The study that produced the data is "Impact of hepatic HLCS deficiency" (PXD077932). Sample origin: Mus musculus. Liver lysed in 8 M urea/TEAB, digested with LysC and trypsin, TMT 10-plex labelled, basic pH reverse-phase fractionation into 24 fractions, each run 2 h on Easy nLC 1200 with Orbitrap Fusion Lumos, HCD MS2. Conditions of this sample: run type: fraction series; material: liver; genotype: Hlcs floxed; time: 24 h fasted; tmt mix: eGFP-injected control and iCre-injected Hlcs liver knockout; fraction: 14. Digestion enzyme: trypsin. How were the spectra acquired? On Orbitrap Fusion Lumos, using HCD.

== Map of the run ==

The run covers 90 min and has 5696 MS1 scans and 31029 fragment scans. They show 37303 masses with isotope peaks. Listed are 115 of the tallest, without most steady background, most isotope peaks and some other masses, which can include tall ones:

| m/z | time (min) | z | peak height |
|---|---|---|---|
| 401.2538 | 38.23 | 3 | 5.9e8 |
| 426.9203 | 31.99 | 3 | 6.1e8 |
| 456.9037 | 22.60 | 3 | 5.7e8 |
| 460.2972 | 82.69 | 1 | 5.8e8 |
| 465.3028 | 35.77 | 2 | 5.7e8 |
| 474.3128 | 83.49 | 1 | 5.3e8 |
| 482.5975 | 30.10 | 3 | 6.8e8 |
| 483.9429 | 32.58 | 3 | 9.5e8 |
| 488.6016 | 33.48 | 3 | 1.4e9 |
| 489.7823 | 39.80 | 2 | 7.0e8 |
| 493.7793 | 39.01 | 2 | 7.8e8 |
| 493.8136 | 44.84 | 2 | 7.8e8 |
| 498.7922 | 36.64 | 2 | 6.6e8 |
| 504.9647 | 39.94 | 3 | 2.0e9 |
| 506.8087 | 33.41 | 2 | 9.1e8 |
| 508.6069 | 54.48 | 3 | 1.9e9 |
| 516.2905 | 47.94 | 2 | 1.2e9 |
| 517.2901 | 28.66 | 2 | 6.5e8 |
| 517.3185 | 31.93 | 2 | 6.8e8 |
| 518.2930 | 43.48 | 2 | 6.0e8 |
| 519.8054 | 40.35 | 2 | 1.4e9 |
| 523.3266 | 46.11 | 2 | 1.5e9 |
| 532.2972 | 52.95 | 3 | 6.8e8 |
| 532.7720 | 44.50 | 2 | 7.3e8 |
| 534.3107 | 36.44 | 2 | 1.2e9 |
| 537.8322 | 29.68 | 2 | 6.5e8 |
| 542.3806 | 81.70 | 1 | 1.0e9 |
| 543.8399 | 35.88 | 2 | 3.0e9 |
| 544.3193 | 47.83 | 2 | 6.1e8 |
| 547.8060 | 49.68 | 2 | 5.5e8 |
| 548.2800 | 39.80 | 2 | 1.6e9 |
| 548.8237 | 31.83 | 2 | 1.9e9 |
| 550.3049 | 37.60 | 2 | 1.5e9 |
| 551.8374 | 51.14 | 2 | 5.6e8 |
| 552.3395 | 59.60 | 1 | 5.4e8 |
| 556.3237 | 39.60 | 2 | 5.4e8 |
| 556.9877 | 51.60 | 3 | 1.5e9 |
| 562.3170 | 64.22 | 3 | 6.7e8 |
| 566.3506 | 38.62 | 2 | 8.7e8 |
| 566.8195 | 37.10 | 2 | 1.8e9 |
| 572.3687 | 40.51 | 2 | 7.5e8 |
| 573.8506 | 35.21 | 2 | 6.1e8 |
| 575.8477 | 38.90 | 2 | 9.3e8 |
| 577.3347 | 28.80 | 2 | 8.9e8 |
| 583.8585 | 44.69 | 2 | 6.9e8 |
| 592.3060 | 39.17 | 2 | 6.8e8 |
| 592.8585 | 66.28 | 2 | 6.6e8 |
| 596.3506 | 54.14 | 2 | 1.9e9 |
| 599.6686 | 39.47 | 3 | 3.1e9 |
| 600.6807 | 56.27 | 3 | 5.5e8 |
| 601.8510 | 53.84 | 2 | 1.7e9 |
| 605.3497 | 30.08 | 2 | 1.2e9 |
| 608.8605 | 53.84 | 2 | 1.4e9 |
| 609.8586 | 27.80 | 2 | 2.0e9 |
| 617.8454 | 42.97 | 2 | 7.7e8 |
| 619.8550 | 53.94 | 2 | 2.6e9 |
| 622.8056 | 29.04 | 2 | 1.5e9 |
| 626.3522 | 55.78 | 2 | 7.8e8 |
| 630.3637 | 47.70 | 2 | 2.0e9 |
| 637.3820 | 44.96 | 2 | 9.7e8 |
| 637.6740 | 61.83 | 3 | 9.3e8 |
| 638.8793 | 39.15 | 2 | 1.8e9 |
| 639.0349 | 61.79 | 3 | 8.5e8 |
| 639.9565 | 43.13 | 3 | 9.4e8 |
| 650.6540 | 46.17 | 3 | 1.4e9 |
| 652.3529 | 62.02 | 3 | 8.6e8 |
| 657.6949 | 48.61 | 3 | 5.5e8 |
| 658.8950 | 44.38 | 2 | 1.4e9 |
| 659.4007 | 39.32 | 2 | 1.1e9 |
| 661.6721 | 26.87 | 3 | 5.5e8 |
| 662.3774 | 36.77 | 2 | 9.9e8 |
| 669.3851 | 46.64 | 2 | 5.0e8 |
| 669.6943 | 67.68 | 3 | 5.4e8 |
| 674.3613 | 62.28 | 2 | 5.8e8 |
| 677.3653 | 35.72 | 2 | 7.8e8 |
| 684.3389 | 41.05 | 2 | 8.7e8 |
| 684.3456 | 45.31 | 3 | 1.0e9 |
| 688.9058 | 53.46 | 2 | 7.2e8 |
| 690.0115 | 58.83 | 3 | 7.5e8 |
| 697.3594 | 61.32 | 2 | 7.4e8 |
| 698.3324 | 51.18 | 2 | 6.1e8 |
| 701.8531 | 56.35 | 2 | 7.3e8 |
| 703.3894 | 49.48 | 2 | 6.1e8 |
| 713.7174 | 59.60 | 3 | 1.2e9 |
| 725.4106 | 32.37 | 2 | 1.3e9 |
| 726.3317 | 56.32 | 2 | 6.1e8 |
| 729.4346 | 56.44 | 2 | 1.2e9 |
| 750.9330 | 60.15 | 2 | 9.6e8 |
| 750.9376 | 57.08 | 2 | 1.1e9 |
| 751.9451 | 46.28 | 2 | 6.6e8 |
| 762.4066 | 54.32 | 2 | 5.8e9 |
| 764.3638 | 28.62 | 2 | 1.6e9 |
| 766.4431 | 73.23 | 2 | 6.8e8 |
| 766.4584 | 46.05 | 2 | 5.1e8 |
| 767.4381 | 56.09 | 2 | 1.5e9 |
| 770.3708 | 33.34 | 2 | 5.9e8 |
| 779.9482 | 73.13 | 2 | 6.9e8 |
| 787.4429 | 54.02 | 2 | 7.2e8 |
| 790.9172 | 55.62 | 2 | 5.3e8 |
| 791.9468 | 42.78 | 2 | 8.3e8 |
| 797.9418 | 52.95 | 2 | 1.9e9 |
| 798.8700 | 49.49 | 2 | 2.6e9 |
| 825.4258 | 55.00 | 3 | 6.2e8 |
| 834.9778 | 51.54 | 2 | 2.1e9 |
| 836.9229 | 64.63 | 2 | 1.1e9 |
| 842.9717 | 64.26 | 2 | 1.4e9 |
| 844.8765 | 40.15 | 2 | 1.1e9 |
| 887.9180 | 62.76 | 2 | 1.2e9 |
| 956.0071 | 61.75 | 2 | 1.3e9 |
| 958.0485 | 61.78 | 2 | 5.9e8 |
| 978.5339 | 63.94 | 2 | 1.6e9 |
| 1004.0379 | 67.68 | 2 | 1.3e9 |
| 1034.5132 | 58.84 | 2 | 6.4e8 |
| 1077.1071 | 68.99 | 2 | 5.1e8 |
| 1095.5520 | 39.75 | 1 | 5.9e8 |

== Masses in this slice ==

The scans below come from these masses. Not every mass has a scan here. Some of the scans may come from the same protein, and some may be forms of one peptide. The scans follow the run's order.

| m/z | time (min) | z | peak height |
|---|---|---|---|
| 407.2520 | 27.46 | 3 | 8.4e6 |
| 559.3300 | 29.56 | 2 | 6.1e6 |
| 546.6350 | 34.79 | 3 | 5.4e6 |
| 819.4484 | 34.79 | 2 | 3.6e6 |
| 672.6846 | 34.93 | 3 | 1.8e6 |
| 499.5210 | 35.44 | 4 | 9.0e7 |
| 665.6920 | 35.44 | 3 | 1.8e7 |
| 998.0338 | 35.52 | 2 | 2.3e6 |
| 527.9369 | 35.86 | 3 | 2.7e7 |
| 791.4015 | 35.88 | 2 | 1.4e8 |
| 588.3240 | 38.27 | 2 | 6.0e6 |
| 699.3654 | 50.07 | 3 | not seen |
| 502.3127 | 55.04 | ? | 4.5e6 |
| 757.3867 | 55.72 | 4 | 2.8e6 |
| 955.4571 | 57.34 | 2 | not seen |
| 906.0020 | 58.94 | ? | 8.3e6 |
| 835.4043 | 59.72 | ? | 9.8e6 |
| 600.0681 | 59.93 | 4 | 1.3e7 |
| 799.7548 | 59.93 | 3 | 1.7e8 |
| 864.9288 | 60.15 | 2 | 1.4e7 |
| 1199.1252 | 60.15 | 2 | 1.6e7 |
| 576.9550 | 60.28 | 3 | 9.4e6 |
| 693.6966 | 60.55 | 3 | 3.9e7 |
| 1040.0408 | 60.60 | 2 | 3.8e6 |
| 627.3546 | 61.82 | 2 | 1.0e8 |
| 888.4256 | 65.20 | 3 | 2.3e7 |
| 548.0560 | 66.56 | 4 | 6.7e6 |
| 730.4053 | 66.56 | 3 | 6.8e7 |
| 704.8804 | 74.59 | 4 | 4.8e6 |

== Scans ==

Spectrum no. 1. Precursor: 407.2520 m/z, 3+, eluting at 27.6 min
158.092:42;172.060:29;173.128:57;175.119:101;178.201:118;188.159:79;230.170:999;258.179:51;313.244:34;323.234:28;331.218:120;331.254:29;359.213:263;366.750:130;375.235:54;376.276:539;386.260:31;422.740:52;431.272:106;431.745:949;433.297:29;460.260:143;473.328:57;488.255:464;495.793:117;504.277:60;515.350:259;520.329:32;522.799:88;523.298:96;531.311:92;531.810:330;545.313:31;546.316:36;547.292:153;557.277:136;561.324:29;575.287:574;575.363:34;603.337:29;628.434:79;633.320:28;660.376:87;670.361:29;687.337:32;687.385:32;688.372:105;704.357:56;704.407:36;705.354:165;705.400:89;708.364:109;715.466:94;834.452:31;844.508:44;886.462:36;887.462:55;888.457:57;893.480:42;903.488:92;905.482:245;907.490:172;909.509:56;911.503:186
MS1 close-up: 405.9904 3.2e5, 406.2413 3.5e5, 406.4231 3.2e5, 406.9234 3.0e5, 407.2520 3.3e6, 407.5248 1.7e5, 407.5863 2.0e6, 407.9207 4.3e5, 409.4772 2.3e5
First choice: no confident match

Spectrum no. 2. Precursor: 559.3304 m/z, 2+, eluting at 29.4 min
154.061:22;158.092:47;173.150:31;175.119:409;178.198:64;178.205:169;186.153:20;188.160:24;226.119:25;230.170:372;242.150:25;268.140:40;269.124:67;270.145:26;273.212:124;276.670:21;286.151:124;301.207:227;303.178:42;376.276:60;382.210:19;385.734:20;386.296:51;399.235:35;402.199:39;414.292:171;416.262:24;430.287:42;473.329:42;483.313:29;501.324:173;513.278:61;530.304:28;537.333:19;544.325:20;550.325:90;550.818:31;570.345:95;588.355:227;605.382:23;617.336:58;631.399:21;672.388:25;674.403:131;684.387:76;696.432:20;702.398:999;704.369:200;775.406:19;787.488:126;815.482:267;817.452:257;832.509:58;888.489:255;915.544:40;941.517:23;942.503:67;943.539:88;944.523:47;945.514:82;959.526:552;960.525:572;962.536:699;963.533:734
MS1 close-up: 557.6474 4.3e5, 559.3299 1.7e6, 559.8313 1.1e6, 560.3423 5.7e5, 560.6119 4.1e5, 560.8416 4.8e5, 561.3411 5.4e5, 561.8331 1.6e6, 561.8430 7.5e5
First choice: (tmt)-IASSVQQR
Est. probability: 99%
Marked peaks: y1-NH3 (158.092) | y1 (175.119) | intact tag (230.170) | y2-NH3 (286.151) | y2 (303.178) | a2 (386.296) | int SSVQ (402.199) | b2 (414.292) | a3 (473.329) | b3-H2O (483.313) | b3 (501.324) | y4-NH3 (513.278) | y4 (530.304) | precursor-H2O++ (550.325) | precursor-NH3++ (550.818) | b4-H2O (570.345) | b4 (588.355) | y5 (617.336) | y6 (704.369) | y7 (775.406) | a6 (787.488) | b6 (815.482) | a7 (915.544) | b7 (943.539)

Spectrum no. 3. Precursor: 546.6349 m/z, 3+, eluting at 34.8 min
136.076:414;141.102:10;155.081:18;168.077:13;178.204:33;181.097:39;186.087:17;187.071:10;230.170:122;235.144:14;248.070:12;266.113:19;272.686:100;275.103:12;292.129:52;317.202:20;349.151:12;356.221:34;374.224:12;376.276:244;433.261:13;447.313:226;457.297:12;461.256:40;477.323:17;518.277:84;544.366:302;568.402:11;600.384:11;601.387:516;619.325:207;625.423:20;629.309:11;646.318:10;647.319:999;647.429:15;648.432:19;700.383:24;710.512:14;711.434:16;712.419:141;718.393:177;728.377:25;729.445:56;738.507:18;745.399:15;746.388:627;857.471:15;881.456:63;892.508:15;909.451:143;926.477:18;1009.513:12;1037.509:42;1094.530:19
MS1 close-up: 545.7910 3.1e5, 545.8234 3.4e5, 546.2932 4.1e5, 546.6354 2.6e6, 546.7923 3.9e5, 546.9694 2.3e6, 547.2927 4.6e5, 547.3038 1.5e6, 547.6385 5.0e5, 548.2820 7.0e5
First choice: (tmt)-SGSGEVYQGPAK(tmt)
Est. probability: 99%
Marked peaks: immonium Y (136.076) | int GP (155.081) | int QG (186.087) | int GE (187.071) | intact tag (230.170) | y3++ (272.686) | int YQ (292.129) | b1 (317.202) | int YQG (349.151) | b2 (374.224) | y1 (376.276) | a3 (433.261) | y2 (447.313) | b3 (461.256) | b4 (518.277) | y3 (544.366) | y4 (601.387) | a5 (619.325) | b5-H2O (629.309) | b5 (647.319) | y5-NH3 (712.419) | a6 (718.393) | b6-H2O (728.377) | y5 (729.445) | b6 (746.388) | a7 (881.456) | y6 (892.508) | b7 (909.451) | a8 (1009.513) | b8 (1037.509) | b9 (1094.530)

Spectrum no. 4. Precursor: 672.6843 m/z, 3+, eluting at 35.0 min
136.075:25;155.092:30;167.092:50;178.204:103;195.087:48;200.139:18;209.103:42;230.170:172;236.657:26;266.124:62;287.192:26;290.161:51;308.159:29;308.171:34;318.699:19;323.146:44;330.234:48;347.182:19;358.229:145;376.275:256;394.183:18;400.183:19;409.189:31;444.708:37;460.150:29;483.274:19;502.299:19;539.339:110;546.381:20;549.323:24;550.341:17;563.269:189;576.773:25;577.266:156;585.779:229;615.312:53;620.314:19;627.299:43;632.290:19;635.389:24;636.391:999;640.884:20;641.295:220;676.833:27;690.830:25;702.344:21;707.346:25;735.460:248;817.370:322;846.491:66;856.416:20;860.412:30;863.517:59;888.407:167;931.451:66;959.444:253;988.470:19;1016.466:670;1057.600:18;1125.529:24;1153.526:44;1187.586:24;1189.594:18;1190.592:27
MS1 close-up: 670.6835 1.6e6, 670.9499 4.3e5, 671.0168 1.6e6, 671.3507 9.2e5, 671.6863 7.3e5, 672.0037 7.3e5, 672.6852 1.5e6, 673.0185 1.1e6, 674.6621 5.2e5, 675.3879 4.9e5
First choice: (tmt)-GAPC(cam)SDAAGHQVPYK(tmt)
Est. probability: 99%
Marked peaks: immonium Y (136.075) | int GH-CO (167.092) | int GH (195.087) | intact tag (230.170) | int HQ (266.124) | b1 (287.192) | y3++ (318.699) | int GHQ (323.146) | a2 (330.234) | b2 (358.229) | y1 (376.275) | int AGHQ (394.183) | int PC(cam)SD (460.150) | y2 (539.339) | b10++ (577.266) | b4 (615.312) | b11-H2O++ (632.290) | y3 (636.391) | b11++ (641.295) | b12++ (690.830) | b5 (702.344) | y4 (735.460) | b6 (817.370) | y5-NH3 (846.491) | a7 (860.412) | y5 (863.517) | b7 (888.407) | a8 (931.451) | b8 (959.444) | a9 (988.470) | b9 (1016.466) | y7 (1057.600) | a10 (1125.529) | b10 (1153.526)

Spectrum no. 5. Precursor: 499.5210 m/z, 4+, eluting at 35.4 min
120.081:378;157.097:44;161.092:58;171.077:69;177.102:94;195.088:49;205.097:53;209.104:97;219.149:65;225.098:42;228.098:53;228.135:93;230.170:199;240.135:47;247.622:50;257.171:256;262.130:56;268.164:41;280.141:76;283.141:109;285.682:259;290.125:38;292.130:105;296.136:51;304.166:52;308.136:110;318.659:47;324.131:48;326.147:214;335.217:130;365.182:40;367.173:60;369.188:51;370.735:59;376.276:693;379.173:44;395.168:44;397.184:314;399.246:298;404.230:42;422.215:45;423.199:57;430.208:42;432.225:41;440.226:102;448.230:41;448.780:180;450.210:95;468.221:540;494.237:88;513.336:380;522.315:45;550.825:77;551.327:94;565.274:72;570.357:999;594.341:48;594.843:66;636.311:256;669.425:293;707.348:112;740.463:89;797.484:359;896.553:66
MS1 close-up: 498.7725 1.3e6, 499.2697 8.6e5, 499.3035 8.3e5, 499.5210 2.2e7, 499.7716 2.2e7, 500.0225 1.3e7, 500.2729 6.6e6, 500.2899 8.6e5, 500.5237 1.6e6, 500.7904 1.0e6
First choice: TSHAAPAATSGFVGAVGHK(tmt)
Est. probability: 99%
Marked peaks: immonium F (120.081) | int VG (157.097) | a2 (161.092) | b2-H2O (171.077) | int GF-CO (177.102) | int GH (195.088) | int GF (205.097) | int HA (209.104) | int SH (225.098) | int VGA (228.135) | intact tag (230.170) | int AAP (240.135) | y2++ (257.171) | int HAA (280.141) | b6++ (283.141) | y3++ (285.682) | int SGF (292.130) | int SHA (296.136) | int GFV (304.166) | b3-H2O (308.136) | b7++ (318.659) | b3 (326.147) | y4++ (335.217) | int SHAA (367.173) | a4 (369.188) | y5++ (370.735) | y1 (376.276) | b4-H2O (379.173) | b4 (397.184) | y6++ (399.246) | a5 (440.226) | y7++ (448.780) | b5-H2O (450.210) | b5 (468.221) | y2 (513.336) | y8++ (522.315) | y9++ (550.825) | y9++ isotope (551.327) | b6 (565.274) | y3 (570.357) | y10++ (594.341) | y10++ isotope (594.843) | b7 (636.311) | y4 (669.425) | b8 (707.348) | y5 (740.463) | y6 (797.484) | y7 (896.553)

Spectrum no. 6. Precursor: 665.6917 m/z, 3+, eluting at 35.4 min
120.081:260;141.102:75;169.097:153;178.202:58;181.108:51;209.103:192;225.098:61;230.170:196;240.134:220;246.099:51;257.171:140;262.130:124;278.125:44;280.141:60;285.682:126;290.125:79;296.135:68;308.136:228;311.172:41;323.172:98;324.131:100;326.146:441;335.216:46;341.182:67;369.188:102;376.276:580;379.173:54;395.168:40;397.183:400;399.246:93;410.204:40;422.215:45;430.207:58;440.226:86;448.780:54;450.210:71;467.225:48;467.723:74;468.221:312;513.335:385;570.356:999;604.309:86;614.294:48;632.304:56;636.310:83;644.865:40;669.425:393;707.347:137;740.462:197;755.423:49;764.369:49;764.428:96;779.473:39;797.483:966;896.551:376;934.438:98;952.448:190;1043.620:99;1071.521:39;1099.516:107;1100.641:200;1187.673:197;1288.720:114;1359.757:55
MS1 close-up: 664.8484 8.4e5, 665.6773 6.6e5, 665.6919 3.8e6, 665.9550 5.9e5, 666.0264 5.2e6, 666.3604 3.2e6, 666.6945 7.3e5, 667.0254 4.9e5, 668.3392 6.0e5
Same neutral mass as scan 5, in a different charge state and at about the same time. The peaks in common include scan 5's y3++, y4, y4++, y5, y6, y6++, y7 and y7++.
First choice: TSHAAPAATSGFVGAVGHK(tmt)
Est. probability: 99%
Marked peaks: immonium F (120.081) | int AP-CO (141.102) | int AP (169.097) | int HA-CO (181.108) | int HA (209.103) | int SH (225.098) | intact tag (230.170) | int AAP (240.134) | y2++ (257.171) | int SHA-H2O (278.125) | int HAA (280.141) | y3++ (285.682) | int SHA (296.135) | b3-H2O (308.136) | int AAPA (311.172) | b3 (326.146) | y4++ (335.216) | int PAAT (341.182) | a4 (369.188) | y1 (376.276) | b4-H2O (379.173) | b4 (397.183) | y6++ (399.246) | a5 (440.226) | y7++ (448.780) | b5-H2O (450.210) | b11-H2O++ (467.723) | b5 (468.221) | y2 (513.335) | y3 (570.356) | b7 (636.310) | y11++ (644.865) | y4 (669.425) | b8 (707.347) | y5 (740.462) | y14-H2O++ (755.423) | y14++ (764.428) | y6 (797.483) | y7 (896.551) | b11-H2O (934.438) | b11 (952.448) | y8 (1043.620) | a12 (1071.521) | b12 (1099.516) | y9 (1100.641) | y10 (1187.673) | y11 (1288.720) | y12 (1359.757)

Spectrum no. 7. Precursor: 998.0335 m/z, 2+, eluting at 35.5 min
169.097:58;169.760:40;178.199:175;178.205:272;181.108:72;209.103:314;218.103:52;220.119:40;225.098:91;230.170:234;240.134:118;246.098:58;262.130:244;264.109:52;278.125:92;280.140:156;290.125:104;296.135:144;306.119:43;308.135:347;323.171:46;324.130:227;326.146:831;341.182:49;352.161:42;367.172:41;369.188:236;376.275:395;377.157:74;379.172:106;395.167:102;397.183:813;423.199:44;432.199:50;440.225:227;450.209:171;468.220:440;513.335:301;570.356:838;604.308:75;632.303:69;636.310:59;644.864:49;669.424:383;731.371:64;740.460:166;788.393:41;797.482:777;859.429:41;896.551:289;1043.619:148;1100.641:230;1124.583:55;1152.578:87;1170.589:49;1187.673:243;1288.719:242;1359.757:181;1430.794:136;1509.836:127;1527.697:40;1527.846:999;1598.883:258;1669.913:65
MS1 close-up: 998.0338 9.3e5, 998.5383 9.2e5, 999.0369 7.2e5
The same neutral mass as scan 6, in a different charge state and at about the same time. Recurring here: scan 6's y6, y7, y8, y9, y10, y11, y11++ and y12.
First choice: TSHAAPAATSGFVGAVGHK(tmt)
Est. probability: 99%
Marked peaks: int AP (169.097) | int HA-CO (181.108) | int HA (209.103) | int SH (225.098) | intact tag (230.170) | int AAP (240.134) | int SHA-H2O (278.125) | int HAA (280.140) | int SHA (296.135) | b3-H2O (308.135) | b3 (326.146) | int PAAT (341.182) | int SHAA (367.172) | a4 (369.188) | y1 (376.275) | b4-H2O (379.172) | b4 (397.183) | a5 (440.225) | b5-H2O (450.209) | b5 (468.220) | y2 (513.335) | y3 (570.356) | b7 (636.310) | y11++ (644.864) | y4 (669.424) | y5 (740.460) | y6 (797.482) | y7 (896.551) | y8 (1043.619) | y9 (1100.641) | y10 (1187.673) | y11 (1288.719) | y12 (1359.757) | y13 (1430.794) | y14-H2O (1509.836) | y14 (1527.846) | y15 (1598.883) | y16 (1669.913)

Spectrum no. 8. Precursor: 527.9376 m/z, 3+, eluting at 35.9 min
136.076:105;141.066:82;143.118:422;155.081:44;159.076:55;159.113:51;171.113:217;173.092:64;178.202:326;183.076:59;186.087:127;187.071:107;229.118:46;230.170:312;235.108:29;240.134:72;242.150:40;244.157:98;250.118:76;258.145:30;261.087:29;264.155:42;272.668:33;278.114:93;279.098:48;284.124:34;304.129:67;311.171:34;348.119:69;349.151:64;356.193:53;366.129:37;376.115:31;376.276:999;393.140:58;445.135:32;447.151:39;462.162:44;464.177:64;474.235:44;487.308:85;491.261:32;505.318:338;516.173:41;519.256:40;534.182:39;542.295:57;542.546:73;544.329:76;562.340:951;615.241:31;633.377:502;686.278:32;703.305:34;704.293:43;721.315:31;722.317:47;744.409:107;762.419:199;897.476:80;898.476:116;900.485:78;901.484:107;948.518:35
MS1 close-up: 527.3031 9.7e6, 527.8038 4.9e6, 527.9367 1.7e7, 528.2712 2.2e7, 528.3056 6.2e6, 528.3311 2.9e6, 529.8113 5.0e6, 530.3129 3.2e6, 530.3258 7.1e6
First choice: AVANYDSVEAGEK(tmt)
Est. probability: 99%
Marked peaks: immonium Y (136.076) | a2 (143.118) | int GE-CO (159.076) | b2 (171.113) | int AN (186.087) | int GE (187.071) | int VE (229.118) | intact tag (230.170) | b3 (242.150) | y2-H2O++ (244.157) | int NY-CO (250.118) | y3-H2O++ (272.668) | int NY (278.114) | int YD (279.098) | int YDS-H2O (348.119) | int ANY (349.151) | b4 (356.193) | int YDS (366.129) | y1 (376.276) | int NYD (393.140) | int ANYD (464.177) | y2-H2O (487.308) | a5 (491.261) | y2 (505.318) | b5 (519.256) | y3-H2O (544.329) | y3 (562.340) | y4 (633.377) | b7-H2O (703.305) | b7-NH3 (704.293) | b7 (721.315) | y5-H2O (744.409) | y5 (762.419) | y7 (948.518)

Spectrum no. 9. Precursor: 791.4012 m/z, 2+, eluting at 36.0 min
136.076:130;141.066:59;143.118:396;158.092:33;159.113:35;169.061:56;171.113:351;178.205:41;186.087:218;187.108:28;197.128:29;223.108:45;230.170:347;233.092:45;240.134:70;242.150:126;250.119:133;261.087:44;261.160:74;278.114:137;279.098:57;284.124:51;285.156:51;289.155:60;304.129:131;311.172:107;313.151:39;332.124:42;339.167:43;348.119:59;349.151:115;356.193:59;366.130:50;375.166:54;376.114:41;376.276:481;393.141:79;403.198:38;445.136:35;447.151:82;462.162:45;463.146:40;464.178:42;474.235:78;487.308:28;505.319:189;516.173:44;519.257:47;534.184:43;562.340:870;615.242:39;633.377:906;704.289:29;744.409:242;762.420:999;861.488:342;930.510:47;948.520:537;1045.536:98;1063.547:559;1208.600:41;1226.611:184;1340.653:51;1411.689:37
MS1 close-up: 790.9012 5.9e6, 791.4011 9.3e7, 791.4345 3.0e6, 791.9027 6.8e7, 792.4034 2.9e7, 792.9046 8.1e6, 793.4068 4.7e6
The same neutral mass as scan 8, in a different charge state and at about the same time. The peaks in common include that scan's b4, b5, y1, y2, y3, y4, y5 and y7.
First choice: AVANYDSVEAGEK(tmt)
Est. probability: 99%
Marked peaks: immonium Y (136.076) | a2 (143.118) | int AN-CO (158.092) | int SV-CO (159.113) | b2 (171.113) | int AN (186.087) | int SV (187.108) | intact tag (230.170) | b3 (242.150) | int NY-CO (250.119) | int NY (278.114) | int YD (279.098) | int VAN (285.156) | b4-NH3 (339.167) | int YDS-H2O (348.119) | int ANY (349.151) | b4 (356.193) | int YDS (366.130) | y1 (376.276) | int NYD (393.141) | int ANYD (464.178) | y2-H2O (487.308) | y2 (505.319) | b5 (519.257) | y3 (562.340) | y4 (633.377) | b7-NH3 (704.289) | y5-H2O (744.409) | y5 (762.420) | y6 (861.488) | y7-H2O (930.510) | y7 (948.520) | y8-H2O (1045.536) | y8 (1063.547) | y9-H2O (1208.600) | y9 (1226.611) | y10 (1340.653) | y11 (1411.689)

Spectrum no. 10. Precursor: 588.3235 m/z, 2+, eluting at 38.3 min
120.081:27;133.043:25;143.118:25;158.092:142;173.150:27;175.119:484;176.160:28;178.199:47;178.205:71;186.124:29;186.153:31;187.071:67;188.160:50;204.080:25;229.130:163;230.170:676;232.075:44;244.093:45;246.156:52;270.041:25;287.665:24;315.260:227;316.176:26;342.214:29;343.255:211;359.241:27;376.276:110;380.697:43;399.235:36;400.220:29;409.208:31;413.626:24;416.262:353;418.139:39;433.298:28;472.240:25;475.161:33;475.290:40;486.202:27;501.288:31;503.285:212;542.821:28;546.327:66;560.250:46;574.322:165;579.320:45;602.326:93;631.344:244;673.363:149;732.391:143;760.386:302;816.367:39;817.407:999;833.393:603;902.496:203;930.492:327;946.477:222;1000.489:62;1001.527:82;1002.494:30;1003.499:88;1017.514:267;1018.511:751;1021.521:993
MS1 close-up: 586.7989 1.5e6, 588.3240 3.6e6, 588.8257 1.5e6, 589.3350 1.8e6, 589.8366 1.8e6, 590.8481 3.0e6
First choice: (tmt)-IC(cam)AGEGLAR
Est. probability: 99%
Marked peaks: immonium C(cam) (133.043) | y1-NH3 (158.092) | y1 (175.119) | int GE (187.071) | int C(cam)A-CO (204.080) | y2-NH3 (229.130) | intact tag (230.170) | int C(cam)A (232.075) | int GEG (244.093) | y2 (246.156) | a1 (315.260) | y3-NH3 (342.214) | b1 (343.255) | y3 (359.241) | y4-NH3 (399.235) | y4 (416.262) | int C(cam)AGE (418.139) | a2 (475.290) | b2 (503.285) | a3 (546.327) | b3 (574.322) | precursor-H2O++ (579.320) | y6 (602.326) | b4 (631.344) | y7 (673.363) | a5 (732.391) | b5 (760.386) | y8-NH3 (816.367) | b6 (817.407) | y8 (833.393) | a7 (902.496) | b7 (930.492) | b8 (1001.527)

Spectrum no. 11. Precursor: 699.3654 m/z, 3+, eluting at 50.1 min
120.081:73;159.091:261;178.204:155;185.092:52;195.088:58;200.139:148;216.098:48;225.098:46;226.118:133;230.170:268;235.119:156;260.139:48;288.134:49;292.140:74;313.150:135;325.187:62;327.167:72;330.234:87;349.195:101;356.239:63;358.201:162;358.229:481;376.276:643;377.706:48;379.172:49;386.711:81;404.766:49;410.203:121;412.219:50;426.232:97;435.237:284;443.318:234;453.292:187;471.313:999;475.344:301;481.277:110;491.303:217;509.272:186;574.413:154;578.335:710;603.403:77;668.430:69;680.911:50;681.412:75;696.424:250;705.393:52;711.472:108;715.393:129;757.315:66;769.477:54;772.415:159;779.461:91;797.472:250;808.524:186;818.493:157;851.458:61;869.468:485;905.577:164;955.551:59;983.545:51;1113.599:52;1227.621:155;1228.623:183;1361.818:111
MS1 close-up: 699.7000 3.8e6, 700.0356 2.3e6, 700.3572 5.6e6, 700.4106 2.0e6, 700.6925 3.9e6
First choice: (tmt)-GAIPQTWEDPGHSDK(tmt)
Est. probability: 99%
Marked peaks: immonium W (159.091) | int GH (195.088) | int HS (225.098) | int PQ (226.118) | intact tag (230.170) | int TW-CO (260.139) | int TW (288.134) | int PGH (292.140) | int PQT (327.167) | a2 (330.234) | y4-H2O++ (349.195) | y4++ (358.201) | b2 (358.229) | y1 (376.276) | y5-H2O++ (377.706) | int PGHS (379.172) | y5++ (386.711) | y6-H2O++ (426.232) | y6++ (435.237) | a3 (443.318) | b3 (471.313) | y2 (491.303) | y3 (578.335) | a5 (668.430) | b5 (696.424) | y4 (715.393) | int PQTWED (757.315) | a6 (769.477) | y5 (772.415) | b6-H2O (779.461) | b6 (797.472) | y6-H2O (851.458) | y6 (869.468) | a7 (955.551) | b7 (983.545) | b9 (1227.621) | b9 isotope (1228.623)

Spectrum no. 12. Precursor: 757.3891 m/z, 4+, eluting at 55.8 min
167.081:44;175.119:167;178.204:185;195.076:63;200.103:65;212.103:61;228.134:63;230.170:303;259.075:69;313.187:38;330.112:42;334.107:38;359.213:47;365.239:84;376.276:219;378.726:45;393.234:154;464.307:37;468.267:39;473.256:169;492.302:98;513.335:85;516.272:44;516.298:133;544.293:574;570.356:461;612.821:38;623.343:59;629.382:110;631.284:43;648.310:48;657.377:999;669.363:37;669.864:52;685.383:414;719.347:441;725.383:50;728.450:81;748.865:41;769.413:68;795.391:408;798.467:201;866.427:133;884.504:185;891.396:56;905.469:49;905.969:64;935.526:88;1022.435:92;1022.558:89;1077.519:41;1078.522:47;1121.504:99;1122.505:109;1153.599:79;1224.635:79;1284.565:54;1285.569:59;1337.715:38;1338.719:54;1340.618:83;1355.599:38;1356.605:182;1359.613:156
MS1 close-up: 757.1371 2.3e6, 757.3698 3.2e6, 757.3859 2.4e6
First choice: (tmt)-ENALVQM(ox)ADGSQAQLAMSHLN(deam)GHK(tmt) isolated at M+1
Est. probability: 90%
Marked peaks: int QA (200.103) | int VQ (228.134) | intact tag (230.170) | int AQL (313.187) | int M(ox)AD (334.107) | b1 (359.213) | y1 (376.276) | y6++ (468.267) | b2 (473.256) | y2 (513.335) | a3 (516.298) | b3 (544.293) | y3 (570.356) | y9++ (612.821) | a4 (629.382) | b4 (657.377) | y10++ (669.363) | y10++ isotope (669.864) | y4 (685.383) | y5 (798.467) | b6 (884.504) | y6 (935.526) | y7 (1022.558) | y8 (1153.599) | y9 (1224.635) | y10 (1337.715) | y10 isotope (1338.719)

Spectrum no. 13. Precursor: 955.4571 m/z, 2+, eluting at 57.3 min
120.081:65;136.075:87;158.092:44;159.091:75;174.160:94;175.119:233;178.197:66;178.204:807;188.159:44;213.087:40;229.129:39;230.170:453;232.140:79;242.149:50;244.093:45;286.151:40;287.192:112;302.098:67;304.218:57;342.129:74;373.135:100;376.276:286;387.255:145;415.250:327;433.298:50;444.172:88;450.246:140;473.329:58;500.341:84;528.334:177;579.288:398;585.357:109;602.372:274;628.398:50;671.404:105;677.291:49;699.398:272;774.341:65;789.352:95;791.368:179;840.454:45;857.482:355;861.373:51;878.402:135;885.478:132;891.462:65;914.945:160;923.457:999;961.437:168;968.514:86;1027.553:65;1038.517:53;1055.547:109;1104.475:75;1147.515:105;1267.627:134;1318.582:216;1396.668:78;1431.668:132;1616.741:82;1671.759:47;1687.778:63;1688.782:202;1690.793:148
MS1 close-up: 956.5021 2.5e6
First choice: (tmt)-GQLGNWM(ox)SPDEFQR
Est. probability: 99%
Marked peaks: immonium F (120.081) | y1-NH3 (158.092) | immonium W (159.091) | y1 (175.119) | intact tag (230.170) | y2-NH3 (286.151) | b1 (287.192) | int PDE (342.129) | a2 (387.255) | b2 (415.250) | y3 (450.246) | a3 (500.341) | b3 (528.334) | y4 (579.288) | b4 (585.357) | a5 (671.404) | y5-NH3 (677.291) | b5 (699.398) | y6-NH3 (774.341) | y6 (791.368) | a6 (857.482) | y7-NH3 (861.373) | y7 (878.402) | b6 (885.478) | precursor-CH4SO++ (923.457) | y8-CH4SO (961.437) | b7-CH4SO (968.514) | b8-CH4SO (1055.547) | y9-CH4SO (1147.515) | b10-CH4SO (1267.627) | y11-CH4SO (1318.582) | b11-CH4SO (1396.668) | y12-CH4SO (1431.668)

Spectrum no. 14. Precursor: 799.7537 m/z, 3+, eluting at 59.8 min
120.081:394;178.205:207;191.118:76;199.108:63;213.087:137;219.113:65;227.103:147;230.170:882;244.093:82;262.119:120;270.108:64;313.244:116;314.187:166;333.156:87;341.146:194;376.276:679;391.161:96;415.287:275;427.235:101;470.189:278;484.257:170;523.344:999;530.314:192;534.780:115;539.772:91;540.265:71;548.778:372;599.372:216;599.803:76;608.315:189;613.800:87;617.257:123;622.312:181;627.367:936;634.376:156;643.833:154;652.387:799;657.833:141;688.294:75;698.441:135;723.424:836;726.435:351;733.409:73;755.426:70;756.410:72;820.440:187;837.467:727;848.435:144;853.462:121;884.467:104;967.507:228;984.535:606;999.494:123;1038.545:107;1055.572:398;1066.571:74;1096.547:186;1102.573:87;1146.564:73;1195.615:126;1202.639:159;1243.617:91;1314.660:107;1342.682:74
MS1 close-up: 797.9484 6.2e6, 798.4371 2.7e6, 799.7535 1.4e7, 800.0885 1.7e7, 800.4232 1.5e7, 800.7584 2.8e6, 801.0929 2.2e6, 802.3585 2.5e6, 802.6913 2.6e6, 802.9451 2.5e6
First choice: VPDGK(tmt)PENEFAFNAEFK(tmt)
Est. probability: 99%
Marked peaks: immonium F (120.081) | int FA-CO (191.118) | int PE-CO (199.108) | int PD (213.087) | int FA (219.113) | int PE (227.103) | intact tag (230.170) | int EN (244.093) | int FN (262.119) | int PDG (270.108) | int AFN (333.156) | int PEN (341.146) | y1 (376.276) | int NEF (391.161) | int GK(tmt) (415.287) | int PENE (470.189) | y6-NH3++ (484.257) | y2 (523.344) | int DGK(tmt) (530.314) | int PENEF (617.257) | int PDGK(tmt) (627.367) | y3-H2O (634.376) | y3 (652.387) | y9-NH3++ (657.833) | int PENEFA (688.294) | a5 (698.441) | y4 (723.424) | b5 (726.435) | y5-NH3 (820.440) | y5 (837.467) | int PDGK(tmt)PE (853.462) | y6-NH3 (967.507) | y6 (984.535) | y7-NH3 (1038.545) | y7 (1055.572) | b8 (1066.571) | b9 (1195.615) | y8 (1202.639) | y9-NH3 (1314.660) | b10 (1342.682)

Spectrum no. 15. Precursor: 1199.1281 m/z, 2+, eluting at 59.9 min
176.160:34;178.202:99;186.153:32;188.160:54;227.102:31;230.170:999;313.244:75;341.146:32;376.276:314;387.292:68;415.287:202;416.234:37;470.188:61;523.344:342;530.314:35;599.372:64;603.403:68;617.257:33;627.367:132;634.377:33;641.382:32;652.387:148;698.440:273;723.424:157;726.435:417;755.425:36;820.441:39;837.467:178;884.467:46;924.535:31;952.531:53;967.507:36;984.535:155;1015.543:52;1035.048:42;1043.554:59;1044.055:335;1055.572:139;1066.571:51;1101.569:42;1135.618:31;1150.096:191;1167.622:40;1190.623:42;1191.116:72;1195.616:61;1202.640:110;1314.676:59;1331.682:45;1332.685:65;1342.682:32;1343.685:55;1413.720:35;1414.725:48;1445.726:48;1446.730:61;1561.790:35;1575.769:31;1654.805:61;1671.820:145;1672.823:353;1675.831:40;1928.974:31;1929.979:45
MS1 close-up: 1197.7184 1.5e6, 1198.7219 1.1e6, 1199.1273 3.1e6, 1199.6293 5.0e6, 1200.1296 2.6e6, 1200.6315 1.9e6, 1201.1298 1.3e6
Same neutral mass as scan 14, at another charge and at about the same time. The peaks in common include scan 14's y1, y2, y3, y4, y5, y6, y7 and y8.
First choice: VPDGK(tmt)PENEFAFNAEFK(tmt)
Est. probability: 99%
Marked peaks: int PE (227.102) | intact tag (230.170) | int PEN (341.146) | y1 (376.276) | int GK(tmt)-CO (387.292) | int GK(tmt) (415.287) | int PENE (470.188) | y2 (523.344) | int DGK(tmt) (530.314) | int PENEF (617.257) | int PDGK(tmt) (627.367) | y3-H2O (634.377) | int GK(tmt)PE (641.382) | y3 (652.387) | a5 (698.440) | y4 (723.424) | b5 (726.435) | y5-NH3 (820.441) | y5 (837.467) | a7 (924.535) | b7 (952.531) | y6-NH3 (967.507) | y6 (984.535) | y14-NH3++ (1035.048) | y14++ (1043.554) | y7 (1055.572) | b8 (1066.571) | a9 (1167.622) | precursor-NH3++ (1190.623) | precursor-NH3++ isotope (1191.116) | b9 (1195.616) | y8 (1202.640) | y9 (1331.682) | y9 isotope (1332.685) | b10 (1342.682) | b11 (1413.720) | b11 isotope (1414.725) | y10 (1445.726) | y10 isotope (1446.730) | y12-NH3 (1654.805) | y12 (1671.820)

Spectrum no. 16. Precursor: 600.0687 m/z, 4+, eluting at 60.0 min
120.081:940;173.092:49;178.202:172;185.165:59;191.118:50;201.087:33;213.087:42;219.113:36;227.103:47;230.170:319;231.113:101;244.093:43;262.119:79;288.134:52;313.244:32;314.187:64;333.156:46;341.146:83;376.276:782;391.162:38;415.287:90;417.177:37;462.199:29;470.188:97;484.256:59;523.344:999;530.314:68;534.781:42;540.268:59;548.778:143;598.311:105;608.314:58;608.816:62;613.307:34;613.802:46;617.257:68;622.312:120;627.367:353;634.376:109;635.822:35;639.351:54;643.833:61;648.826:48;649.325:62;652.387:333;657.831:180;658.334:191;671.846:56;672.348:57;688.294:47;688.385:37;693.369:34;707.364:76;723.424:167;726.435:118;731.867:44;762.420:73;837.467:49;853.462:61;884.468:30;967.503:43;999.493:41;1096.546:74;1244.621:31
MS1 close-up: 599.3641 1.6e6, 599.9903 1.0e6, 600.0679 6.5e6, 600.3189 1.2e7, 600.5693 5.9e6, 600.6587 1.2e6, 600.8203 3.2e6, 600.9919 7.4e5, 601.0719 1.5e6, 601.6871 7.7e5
The same neutral mass as scan 15, in a different charge state and at about the same time. The peaks in common include scan 15's b5, y1, y2, y3, y4 and y5.
First choice: VPDGK(tmt)PENEFAFNAEFK(tmt)
Est. probability: 99%
Marked peaks: immonium F (120.081) | int AE-CO (173.092) | int FA-CO (191.118) | int AE (201.087) | int PD (213.087) | int FA (219.113) | int PE (227.103) | intact tag (230.170) | int EN (244.093) | int FN (262.119) | int AFN (333.156) | int PEN (341.146) | y1 (376.276) | int NEF (391.162) | int GK(tmt) (415.287) | int NEFA (462.199) | int PENE (470.188) | y6-NH3++ (484.256) | y2 (523.344) | int DGK(tmt) (530.314) | b9++ (598.311) | int PENEF (617.257) | int PDGK(tmt) (627.367) | y3-H2O (634.376) | y3 (652.387) | y9-NH3++ (657.831) | y9-NH3++ isotope (658.334) | b10++ (671.846) | b10++ isotope (672.348) | int PENEFA (688.294) | b11++ (707.364) | y4 (723.424) | b5 (726.435) | y5 (837.467) | int PDGK(tmt)PE (853.462) | y6-NH3 (967.503)

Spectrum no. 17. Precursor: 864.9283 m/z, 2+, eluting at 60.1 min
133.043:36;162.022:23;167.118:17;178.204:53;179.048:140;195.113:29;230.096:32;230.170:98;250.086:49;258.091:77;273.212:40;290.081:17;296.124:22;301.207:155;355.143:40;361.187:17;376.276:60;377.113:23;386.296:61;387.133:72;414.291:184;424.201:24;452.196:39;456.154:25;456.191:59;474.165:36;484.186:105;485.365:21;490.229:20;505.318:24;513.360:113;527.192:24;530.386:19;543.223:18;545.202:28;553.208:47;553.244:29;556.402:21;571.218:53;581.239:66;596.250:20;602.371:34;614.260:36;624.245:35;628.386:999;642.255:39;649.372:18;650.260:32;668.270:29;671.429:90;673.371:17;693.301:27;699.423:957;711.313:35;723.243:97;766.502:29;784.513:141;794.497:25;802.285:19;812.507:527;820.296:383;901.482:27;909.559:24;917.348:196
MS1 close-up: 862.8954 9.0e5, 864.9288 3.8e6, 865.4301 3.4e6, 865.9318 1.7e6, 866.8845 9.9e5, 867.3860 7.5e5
First choice: (tmt)-AIVDALPPPC(cam)ESAC(cam)
Est. probability: 99%
Marked peaks: immonium C(cam) (133.043) | int PP-CO (167.118) | y1 (179.048) | int PP (195.113) | int PC(cam)-CO (230.096) | intact tag (230.170) | y2 (250.086) | int PC(cam) (258.091) | a1 (273.212) | int C(cam)E (290.081) | b1 (301.207) | int PPC(cam) (355.143) | int C(cam)ES (377.113) | a2 (386.296) | int PC(cam)E (387.133) | b2 (414.291) | int PPPC(cam) (452.196) | int PC(cam)ES (474.165) | int PPC(cam)E (484.186) | a3 (485.365) | b3 (513.360) | int PC(cam)ESA (545.202) | int PPC(cam)ES (571.218) | int PPPC(cam)E (581.239) | b4 (628.386) | int PPC(cam)ESA (642.255) | int PPPC(cam)ES (668.270) | a5 (671.429) | b5 (699.423) | y6 (723.243) | a6 (784.513) | b6-H2O (794.497) | y7-H2O (802.285) | b6 (812.507) | y7 (820.296) | b7 (909.559) | y8 (917.348)

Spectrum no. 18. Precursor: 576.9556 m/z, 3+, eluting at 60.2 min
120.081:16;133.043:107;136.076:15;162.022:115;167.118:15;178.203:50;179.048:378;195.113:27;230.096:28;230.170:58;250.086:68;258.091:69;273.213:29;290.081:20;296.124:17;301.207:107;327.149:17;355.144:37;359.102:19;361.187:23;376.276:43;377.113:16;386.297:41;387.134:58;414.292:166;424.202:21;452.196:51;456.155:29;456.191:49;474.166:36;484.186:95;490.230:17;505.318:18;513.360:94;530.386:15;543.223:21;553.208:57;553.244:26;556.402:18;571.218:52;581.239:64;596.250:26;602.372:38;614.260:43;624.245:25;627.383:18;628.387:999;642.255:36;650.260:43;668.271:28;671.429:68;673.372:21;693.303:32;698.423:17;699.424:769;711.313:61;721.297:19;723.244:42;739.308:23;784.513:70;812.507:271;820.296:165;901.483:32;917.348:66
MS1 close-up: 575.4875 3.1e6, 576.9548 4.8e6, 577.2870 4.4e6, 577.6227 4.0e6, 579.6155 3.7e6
Same neutral mass as scan 17, at another charge and at about the same time. The peaks in common include that scan's b4, b5, b6, y1, y2, y6, y7 and y8.
First choice: (tmt)-AIVDALPPPC(cam)ESAC(cam)
Est. probability: 99%
Marked peaks: immonium C(cam) (133.043) | int PP-CO (167.118) | y1 (179.048) | int PP (195.113) | int PC(cam)-CO (230.096) | intact tag (230.170) | y2 (250.086) | int PC(cam) (258.091) | a1 (273.213) | int C(cam)E (290.081) | b1 (301.207) | int PPC(cam) (355.144) | int C(cam)ES-H2O (359.102) | int C(cam)ES (377.113) | a2 (386.297) | int PC(cam)E (387.134) | b2 (414.292) | int PPPC(cam) (452.196) | int PC(cam)ES (474.166) | int PPC(cam)E (484.186) | b3 (513.360) | int PPC(cam)ES (571.218) | int PPPC(cam)E (581.239) | b4 (628.387) | int PPC(cam)ESA (642.255) | int PPPC(cam)ES (668.271) | a5 (671.429) | b5 (699.424) | y6 (723.244) | a6 (784.513) | b6 (812.507) | y7 (820.296) | y8 (917.348)

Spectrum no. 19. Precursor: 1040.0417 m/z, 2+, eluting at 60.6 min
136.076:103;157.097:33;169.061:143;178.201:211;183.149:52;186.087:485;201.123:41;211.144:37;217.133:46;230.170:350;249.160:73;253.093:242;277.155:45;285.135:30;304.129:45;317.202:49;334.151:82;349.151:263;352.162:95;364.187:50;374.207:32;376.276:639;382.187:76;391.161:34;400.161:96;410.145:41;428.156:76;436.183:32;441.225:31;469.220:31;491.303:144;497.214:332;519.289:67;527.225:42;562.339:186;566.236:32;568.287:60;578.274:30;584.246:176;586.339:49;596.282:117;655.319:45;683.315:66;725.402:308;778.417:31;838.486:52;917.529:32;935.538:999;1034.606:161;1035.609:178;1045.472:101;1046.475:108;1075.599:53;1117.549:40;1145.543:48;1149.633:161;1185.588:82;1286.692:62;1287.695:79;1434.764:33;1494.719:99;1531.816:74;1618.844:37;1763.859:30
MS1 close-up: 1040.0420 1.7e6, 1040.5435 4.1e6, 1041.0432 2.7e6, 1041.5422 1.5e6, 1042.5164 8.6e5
First choice: GQYISPFHDVPIYADK(tmt)
Est. probability: 99%
Marked peaks: immonium Y (136.076) | b2-NH3 (169.061) | int PI-CO (183.149) | b2 (186.087) | int IS (201.123) | int PI (211.144) | intact tag (230.170) | int YI-CO (249.160) | int HD (253.093) | int YI (277.155) | int FH (285.135) | b3 (349.151) | int HDV (352.162) | int YIS (364.187) | int PIY (374.207) | y1 (376.276) | int PFH (382.187) | int FHD (400.161) | int SPFH (469.220) | y2 (491.303) | int PFHD (497.214) | y3 (562.339) | int PFHDV (596.282) | y4 (725.402) | y5 (838.486) | y6-H2O (917.529) | y6 (935.538) | y7 (1034.606) | y7 isotope (1035.609) | b9 (1045.472) | b9 isotope (1046.475) | y8 (1149.633) | y9 (1286.692) | y9 isotope (1287.695)

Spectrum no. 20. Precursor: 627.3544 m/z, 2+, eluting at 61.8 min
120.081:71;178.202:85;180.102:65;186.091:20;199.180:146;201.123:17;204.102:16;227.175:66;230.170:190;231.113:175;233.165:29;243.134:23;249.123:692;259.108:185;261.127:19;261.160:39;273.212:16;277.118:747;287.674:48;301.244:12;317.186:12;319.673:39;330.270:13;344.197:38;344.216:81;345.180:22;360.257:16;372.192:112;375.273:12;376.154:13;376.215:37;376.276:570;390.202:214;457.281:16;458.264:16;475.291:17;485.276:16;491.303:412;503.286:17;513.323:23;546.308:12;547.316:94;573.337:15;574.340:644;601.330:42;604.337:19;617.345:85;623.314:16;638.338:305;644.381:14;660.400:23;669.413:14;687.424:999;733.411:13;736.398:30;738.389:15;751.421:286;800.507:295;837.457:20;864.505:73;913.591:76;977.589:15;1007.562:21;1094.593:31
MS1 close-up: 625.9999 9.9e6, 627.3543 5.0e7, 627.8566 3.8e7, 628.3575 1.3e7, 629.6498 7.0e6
First choice: EFLILM(ox)DK(tmt)
Est. probability: 99%
Marked peaks: immonium F (120.081) | int LI-CO (199.180) | int LI (227.175) | intact tag (230.170) | int FL-CO (233.165) | a2 (249.123) | b2-H2O (259.108) | int LM(ox) (261.127) | int FL (261.160) | b2 (277.118) | y4-CH4SO++ (344.216) | b3-H2O (372.192) | int LM(ox)D (376.154) | y4++ (376.215) | y1 (376.276) | b3 (390.202) | a4 (475.291) | b4-H2O (485.276) | y2 (491.303) | b4 (503.286) | y3-CH4SO (574.340) | y3 (638.338) | y4-CH4SO (687.424) | y4-H2O (733.411) | y4 (751.421) | y5-CH4SO (800.507) | y5 (864.505) | y6-CH4SO (913.591) | y6 (977.589)

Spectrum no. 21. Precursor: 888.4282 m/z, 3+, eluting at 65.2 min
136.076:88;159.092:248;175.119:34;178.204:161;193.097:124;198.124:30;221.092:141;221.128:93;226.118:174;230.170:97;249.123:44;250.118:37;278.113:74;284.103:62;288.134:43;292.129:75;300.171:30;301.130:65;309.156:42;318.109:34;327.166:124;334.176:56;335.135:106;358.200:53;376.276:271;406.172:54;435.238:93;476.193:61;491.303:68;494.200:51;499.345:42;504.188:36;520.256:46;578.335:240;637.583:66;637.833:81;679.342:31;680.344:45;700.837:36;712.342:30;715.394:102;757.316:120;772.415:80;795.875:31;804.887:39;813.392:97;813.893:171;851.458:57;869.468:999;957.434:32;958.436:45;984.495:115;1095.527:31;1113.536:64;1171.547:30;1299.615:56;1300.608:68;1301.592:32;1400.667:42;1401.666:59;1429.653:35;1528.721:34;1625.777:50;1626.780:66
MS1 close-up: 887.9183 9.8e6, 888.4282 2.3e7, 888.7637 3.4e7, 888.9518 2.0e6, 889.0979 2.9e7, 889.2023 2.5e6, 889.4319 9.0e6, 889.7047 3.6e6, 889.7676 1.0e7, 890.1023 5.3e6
Compared with scan 11, the neutral mass is about 567.19 Da heavier. The peaks in common include scan 11's y1, y2, y3, y4, y4++, y5, y6 and y6++.
First choice: GYIWNYGAIPQTWEDPGHSDK(tmt)
Est. probability: 99%
Marked peaks: immonium Y (136.076) | immonium W (159.092) | a2 (193.097) | int PQ-CO (198.124) | b2 (221.092) | int PQ (226.118) | intact tag (230.170) | int NY-CO (250.118) | int NY (278.113) | int TW (288.134) | int YGA (292.129) | int IW (300.171) | int WN (301.130) | int PQT-H2O (309.156) | int PQT (327.166) | b3 (334.176) | int NYG (335.135) | y4++ (358.200) | y1 (376.276) | int NYGA (406.172) | y6++ (435.238) | y2 (491.303) | int PGHSD (494.200) | b4 (520.256) | y3 (578.335) | y10++ (700.837) | y4 (715.394) | int PQTWED (757.316) | y5 (772.415) | y12++ (813.392) | y12++ isotope (813.893) | y6-H2O (851.458) | y6 (869.468) | y7 (984.495) | y8-H2O (1095.527) | y8 (1113.536) | y9 (1299.615) | y9 isotope (1300.608) | y10 (1400.667) | y10 isotope (1401.666) | y11 (1528.721) | y12 (1625.777) | y12 isotope (1626.780)

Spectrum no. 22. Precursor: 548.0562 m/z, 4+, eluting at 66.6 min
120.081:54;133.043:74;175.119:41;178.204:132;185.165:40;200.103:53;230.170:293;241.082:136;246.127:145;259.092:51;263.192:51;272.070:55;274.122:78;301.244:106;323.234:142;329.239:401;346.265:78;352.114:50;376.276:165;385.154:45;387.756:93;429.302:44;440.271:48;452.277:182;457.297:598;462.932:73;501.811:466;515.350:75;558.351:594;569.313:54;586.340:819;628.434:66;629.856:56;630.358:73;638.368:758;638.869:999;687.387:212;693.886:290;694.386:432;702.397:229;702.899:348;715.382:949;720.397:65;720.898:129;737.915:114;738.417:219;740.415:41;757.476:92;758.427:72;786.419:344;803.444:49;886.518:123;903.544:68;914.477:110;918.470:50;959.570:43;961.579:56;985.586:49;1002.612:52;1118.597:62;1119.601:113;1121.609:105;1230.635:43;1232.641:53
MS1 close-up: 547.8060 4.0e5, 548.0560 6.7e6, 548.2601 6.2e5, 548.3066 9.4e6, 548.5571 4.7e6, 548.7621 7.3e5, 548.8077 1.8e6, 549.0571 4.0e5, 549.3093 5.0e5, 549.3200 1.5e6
First choice: (tmt)-VQEEAQC(cam)LVEELRK(tmt)
Est. probability: 99%
Marked peaks: immonium C(cam) (133.043) | int AQ (200.103) | intact tag (230.170) | int EE-H2O (241.082) | int C(cam)L-CO (246.127) | int EE (259.092) | int C(cam)L (274.122) | a1 (301.244) | y3++ (323.234) | b1 (329.239) | y1 (376.276) | y4++ (387.756) | a2 (429.302) | b2-NH3 (440.271) | y5++ (452.277) | b2 (457.297) | y6++ (501.811) | y2-NH3 (515.350) | y7++ (558.351) | b3-NH3 (569.313) | b3 (586.340) | y3-NH3 (628.434) | y8-NH3++ (629.856) | y8-NH3++ isotope (630.358) | y8++ (638.368) | y8++ isotope (638.869) | a4 (687.387) | y9-NH3++ (693.886) | y9-NH3++ isotope (694.386) | y9++ (702.397) | y9++ isotope (702.899) | b4 (715.382) | y10++ (737.915) | y4-NH3 (757.476) | a5 (758.427) | b5 (786.419) | y5-NH3 (886.518) | y5 (903.544) | b6 (914.477) | y6-NH3 (985.586) | y6 (1002.612)

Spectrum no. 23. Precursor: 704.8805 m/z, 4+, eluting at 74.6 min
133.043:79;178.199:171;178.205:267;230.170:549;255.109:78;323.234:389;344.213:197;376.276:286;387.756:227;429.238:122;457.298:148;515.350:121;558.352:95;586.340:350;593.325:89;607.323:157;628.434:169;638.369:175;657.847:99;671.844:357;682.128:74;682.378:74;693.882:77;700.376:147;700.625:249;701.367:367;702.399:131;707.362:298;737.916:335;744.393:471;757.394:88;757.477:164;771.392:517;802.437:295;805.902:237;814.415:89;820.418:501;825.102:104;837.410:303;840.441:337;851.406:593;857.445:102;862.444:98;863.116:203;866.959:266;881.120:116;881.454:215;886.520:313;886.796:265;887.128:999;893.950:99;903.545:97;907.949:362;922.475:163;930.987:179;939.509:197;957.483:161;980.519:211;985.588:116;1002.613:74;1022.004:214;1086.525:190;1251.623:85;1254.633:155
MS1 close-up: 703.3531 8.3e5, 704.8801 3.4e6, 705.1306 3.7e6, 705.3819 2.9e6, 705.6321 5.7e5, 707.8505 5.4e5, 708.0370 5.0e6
Against scan 22, the neutral mass is about 627.30 Da heavier. Shared peaks include scan 22's y3++, y4++, y5, y6, y7++, y8++, y9++ and y10++.
First choice: (tmt)-NIEDRVQEEAQC(cam)LVEELRK(tmt)
Est. probability: 99%
Marked peaks: immonium C(cam) (133.043) | intact tag (230.170) | y3++ (323.234) | b1 (344.213) | y1 (376.276) | y4++ (387.756) | b5++ (429.238) | b2 (457.298) | y2-NH3 (515.350) | y7++ (558.352) | b3 (586.340) | b8++ (607.323) | y3-NH3 (628.434) | y8++ (638.369) | b9++ (671.844) | y9-NH3++ (693.882) | precursor-H2O++++ (700.376) | precursor-NH3++++ (700.625) | b4 (701.367) | y9++ (702.399) | b10++ (707.362) | y10++ (737.916) | y16+++ (744.393) | y4-NH3 (757.477) | b11++ (771.392) | y11++ (802.437) | b18+++ (814.415) | y18+++ (825.102) | b5-NH3 (840.441) | b12++ (851.406) | y12++ (866.959) | y5-NH3 (886.520) | y5 (903.545) | b13++ (907.949) | y13-NH3++ (922.475) | y13++ (930.987) | b6-NH3 (939.509) | b14++ (957.483) | y14++ (980.519) | y6-NH3 (985.588) | y6 (1002.613) | b15++ (1022.004) | b16++ (1086.525)

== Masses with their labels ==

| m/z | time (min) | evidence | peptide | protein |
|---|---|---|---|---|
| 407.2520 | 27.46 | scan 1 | no label | - |
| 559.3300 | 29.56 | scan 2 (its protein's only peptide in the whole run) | (tmt)-IASSVQQR | Wdr89 (rests on one peptide) |
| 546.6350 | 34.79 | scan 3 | (tmt)-SGSGEVYQGPAK(tmt) | Hsd17b4 |
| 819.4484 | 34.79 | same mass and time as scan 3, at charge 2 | (tmt)-SGSGEVYQGPAK(tmt) | Hsd17b4 |
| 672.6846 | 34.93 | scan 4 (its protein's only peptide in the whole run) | (tmt)-GAPC(cam)SDAAGHQVPYK(tmt) | Ctbs (rests on one peptide) |
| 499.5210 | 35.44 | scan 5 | TSHAAPAATSGFVGAVGHK(tmt) | Hsd17b4 |
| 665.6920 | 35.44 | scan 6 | TSHAAPAATSGFVGAVGHK(tmt) | Hsd17b4 |
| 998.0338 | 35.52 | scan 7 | TSHAAPAATSGFVGAVGHK(tmt) | Hsd17b4 |
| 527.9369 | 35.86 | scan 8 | AVANYDSVEAGEK(tmt) | Hsd17b4 |
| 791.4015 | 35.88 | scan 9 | AVANYDSVEAGEK(tmt) | Hsd17b4 |
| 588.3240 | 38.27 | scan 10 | (tmt)-IC(cam)AGEGLAR | Cyp2c29 (or a close relative) |
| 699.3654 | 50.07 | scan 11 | (tmt)-GAIPQTWEDPGHSDK(tmt) | Ppa1 |
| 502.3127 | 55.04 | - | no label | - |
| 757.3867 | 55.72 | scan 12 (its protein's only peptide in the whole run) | (tmt)-ENALVQM(ox)ADGSQAQLAMSHLN(deam)GHK(tmt) isolated at M+1 | Ptbp1 (rests on one peptide) |
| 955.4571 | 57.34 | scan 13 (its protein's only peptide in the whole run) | (tmt)-GQLGNWM(ox)SPDEFQR | Pck2 (rests on one peptide) |
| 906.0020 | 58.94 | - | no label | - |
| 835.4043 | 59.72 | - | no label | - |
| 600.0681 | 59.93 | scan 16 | VPDGK(tmt)PENEFAFNAEFK(tmt) | Ppa1 |
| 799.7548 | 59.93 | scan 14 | VPDGK(tmt)PENEFAFNAEFK(tmt) | Ppa1 |
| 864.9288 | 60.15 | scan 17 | (tmt)-AIVDALPPPC(cam)ESAC(cam) | Ppa1 |
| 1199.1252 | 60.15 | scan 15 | VPDGK(tmt)PENEFAFNAEFK(tmt) | Ppa1 |
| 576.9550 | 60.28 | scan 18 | (tmt)-AIVDALPPPC(cam)ESAC(cam) | Ppa1 |
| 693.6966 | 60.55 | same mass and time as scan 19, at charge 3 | GQYISPFHDVPIYADK(tmt) | Ppa1 |
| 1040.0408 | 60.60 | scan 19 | GQYISPFHDVPIYADK(tmt) | Ppa1 |
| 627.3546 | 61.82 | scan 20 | EFLILM(ox)DK(tmt) | Cyp2c29 |
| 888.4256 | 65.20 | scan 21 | GYIWNYGAIPQTWEDPGHSDK(tmt) | Ppa1 |
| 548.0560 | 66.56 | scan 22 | (tmt)-VQEEAQC(cam)LVEELRK(tmt) | Cyp2c29 (or a close relative) |
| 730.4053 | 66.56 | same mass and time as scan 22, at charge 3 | (tmt)-VQEEAQC(cam)LVEELRK(tmt) | Cyp2c29 (or a close relative) |
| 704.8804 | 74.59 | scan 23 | (tmt)-NIEDRVQEEAQC(cam)LVEELRK(tmt) | Cyp2c29 (or a close relative) |

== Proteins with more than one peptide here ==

- Scans 3, 5, 6, 7, 8 and 9: 3 peptides of Peroxisomal multifunctional enzyme type 2 (Hsd17b4, P51660). These scans cover residues 69-81, 312-330 and 669-680 of its 735 residues.
- Scans 10, 20, 22 and 23: 4 peptides of Cytochrome P450 2C29 (Cyp2c29, Q64458). These scans cover residues 140-158, 193-200 and 434-442 of its 490 residues. 3 of the peptides could also come from a close relative.
- Scans 11, 14, 15, 16, 17, 18, 19 and 21: 5 peptides of Inorganic pyrophosphatase (Ppa1, Q9D819). These scans cover residues 26-41, 89-109, 195-211 and 261-274 of its 289 residues.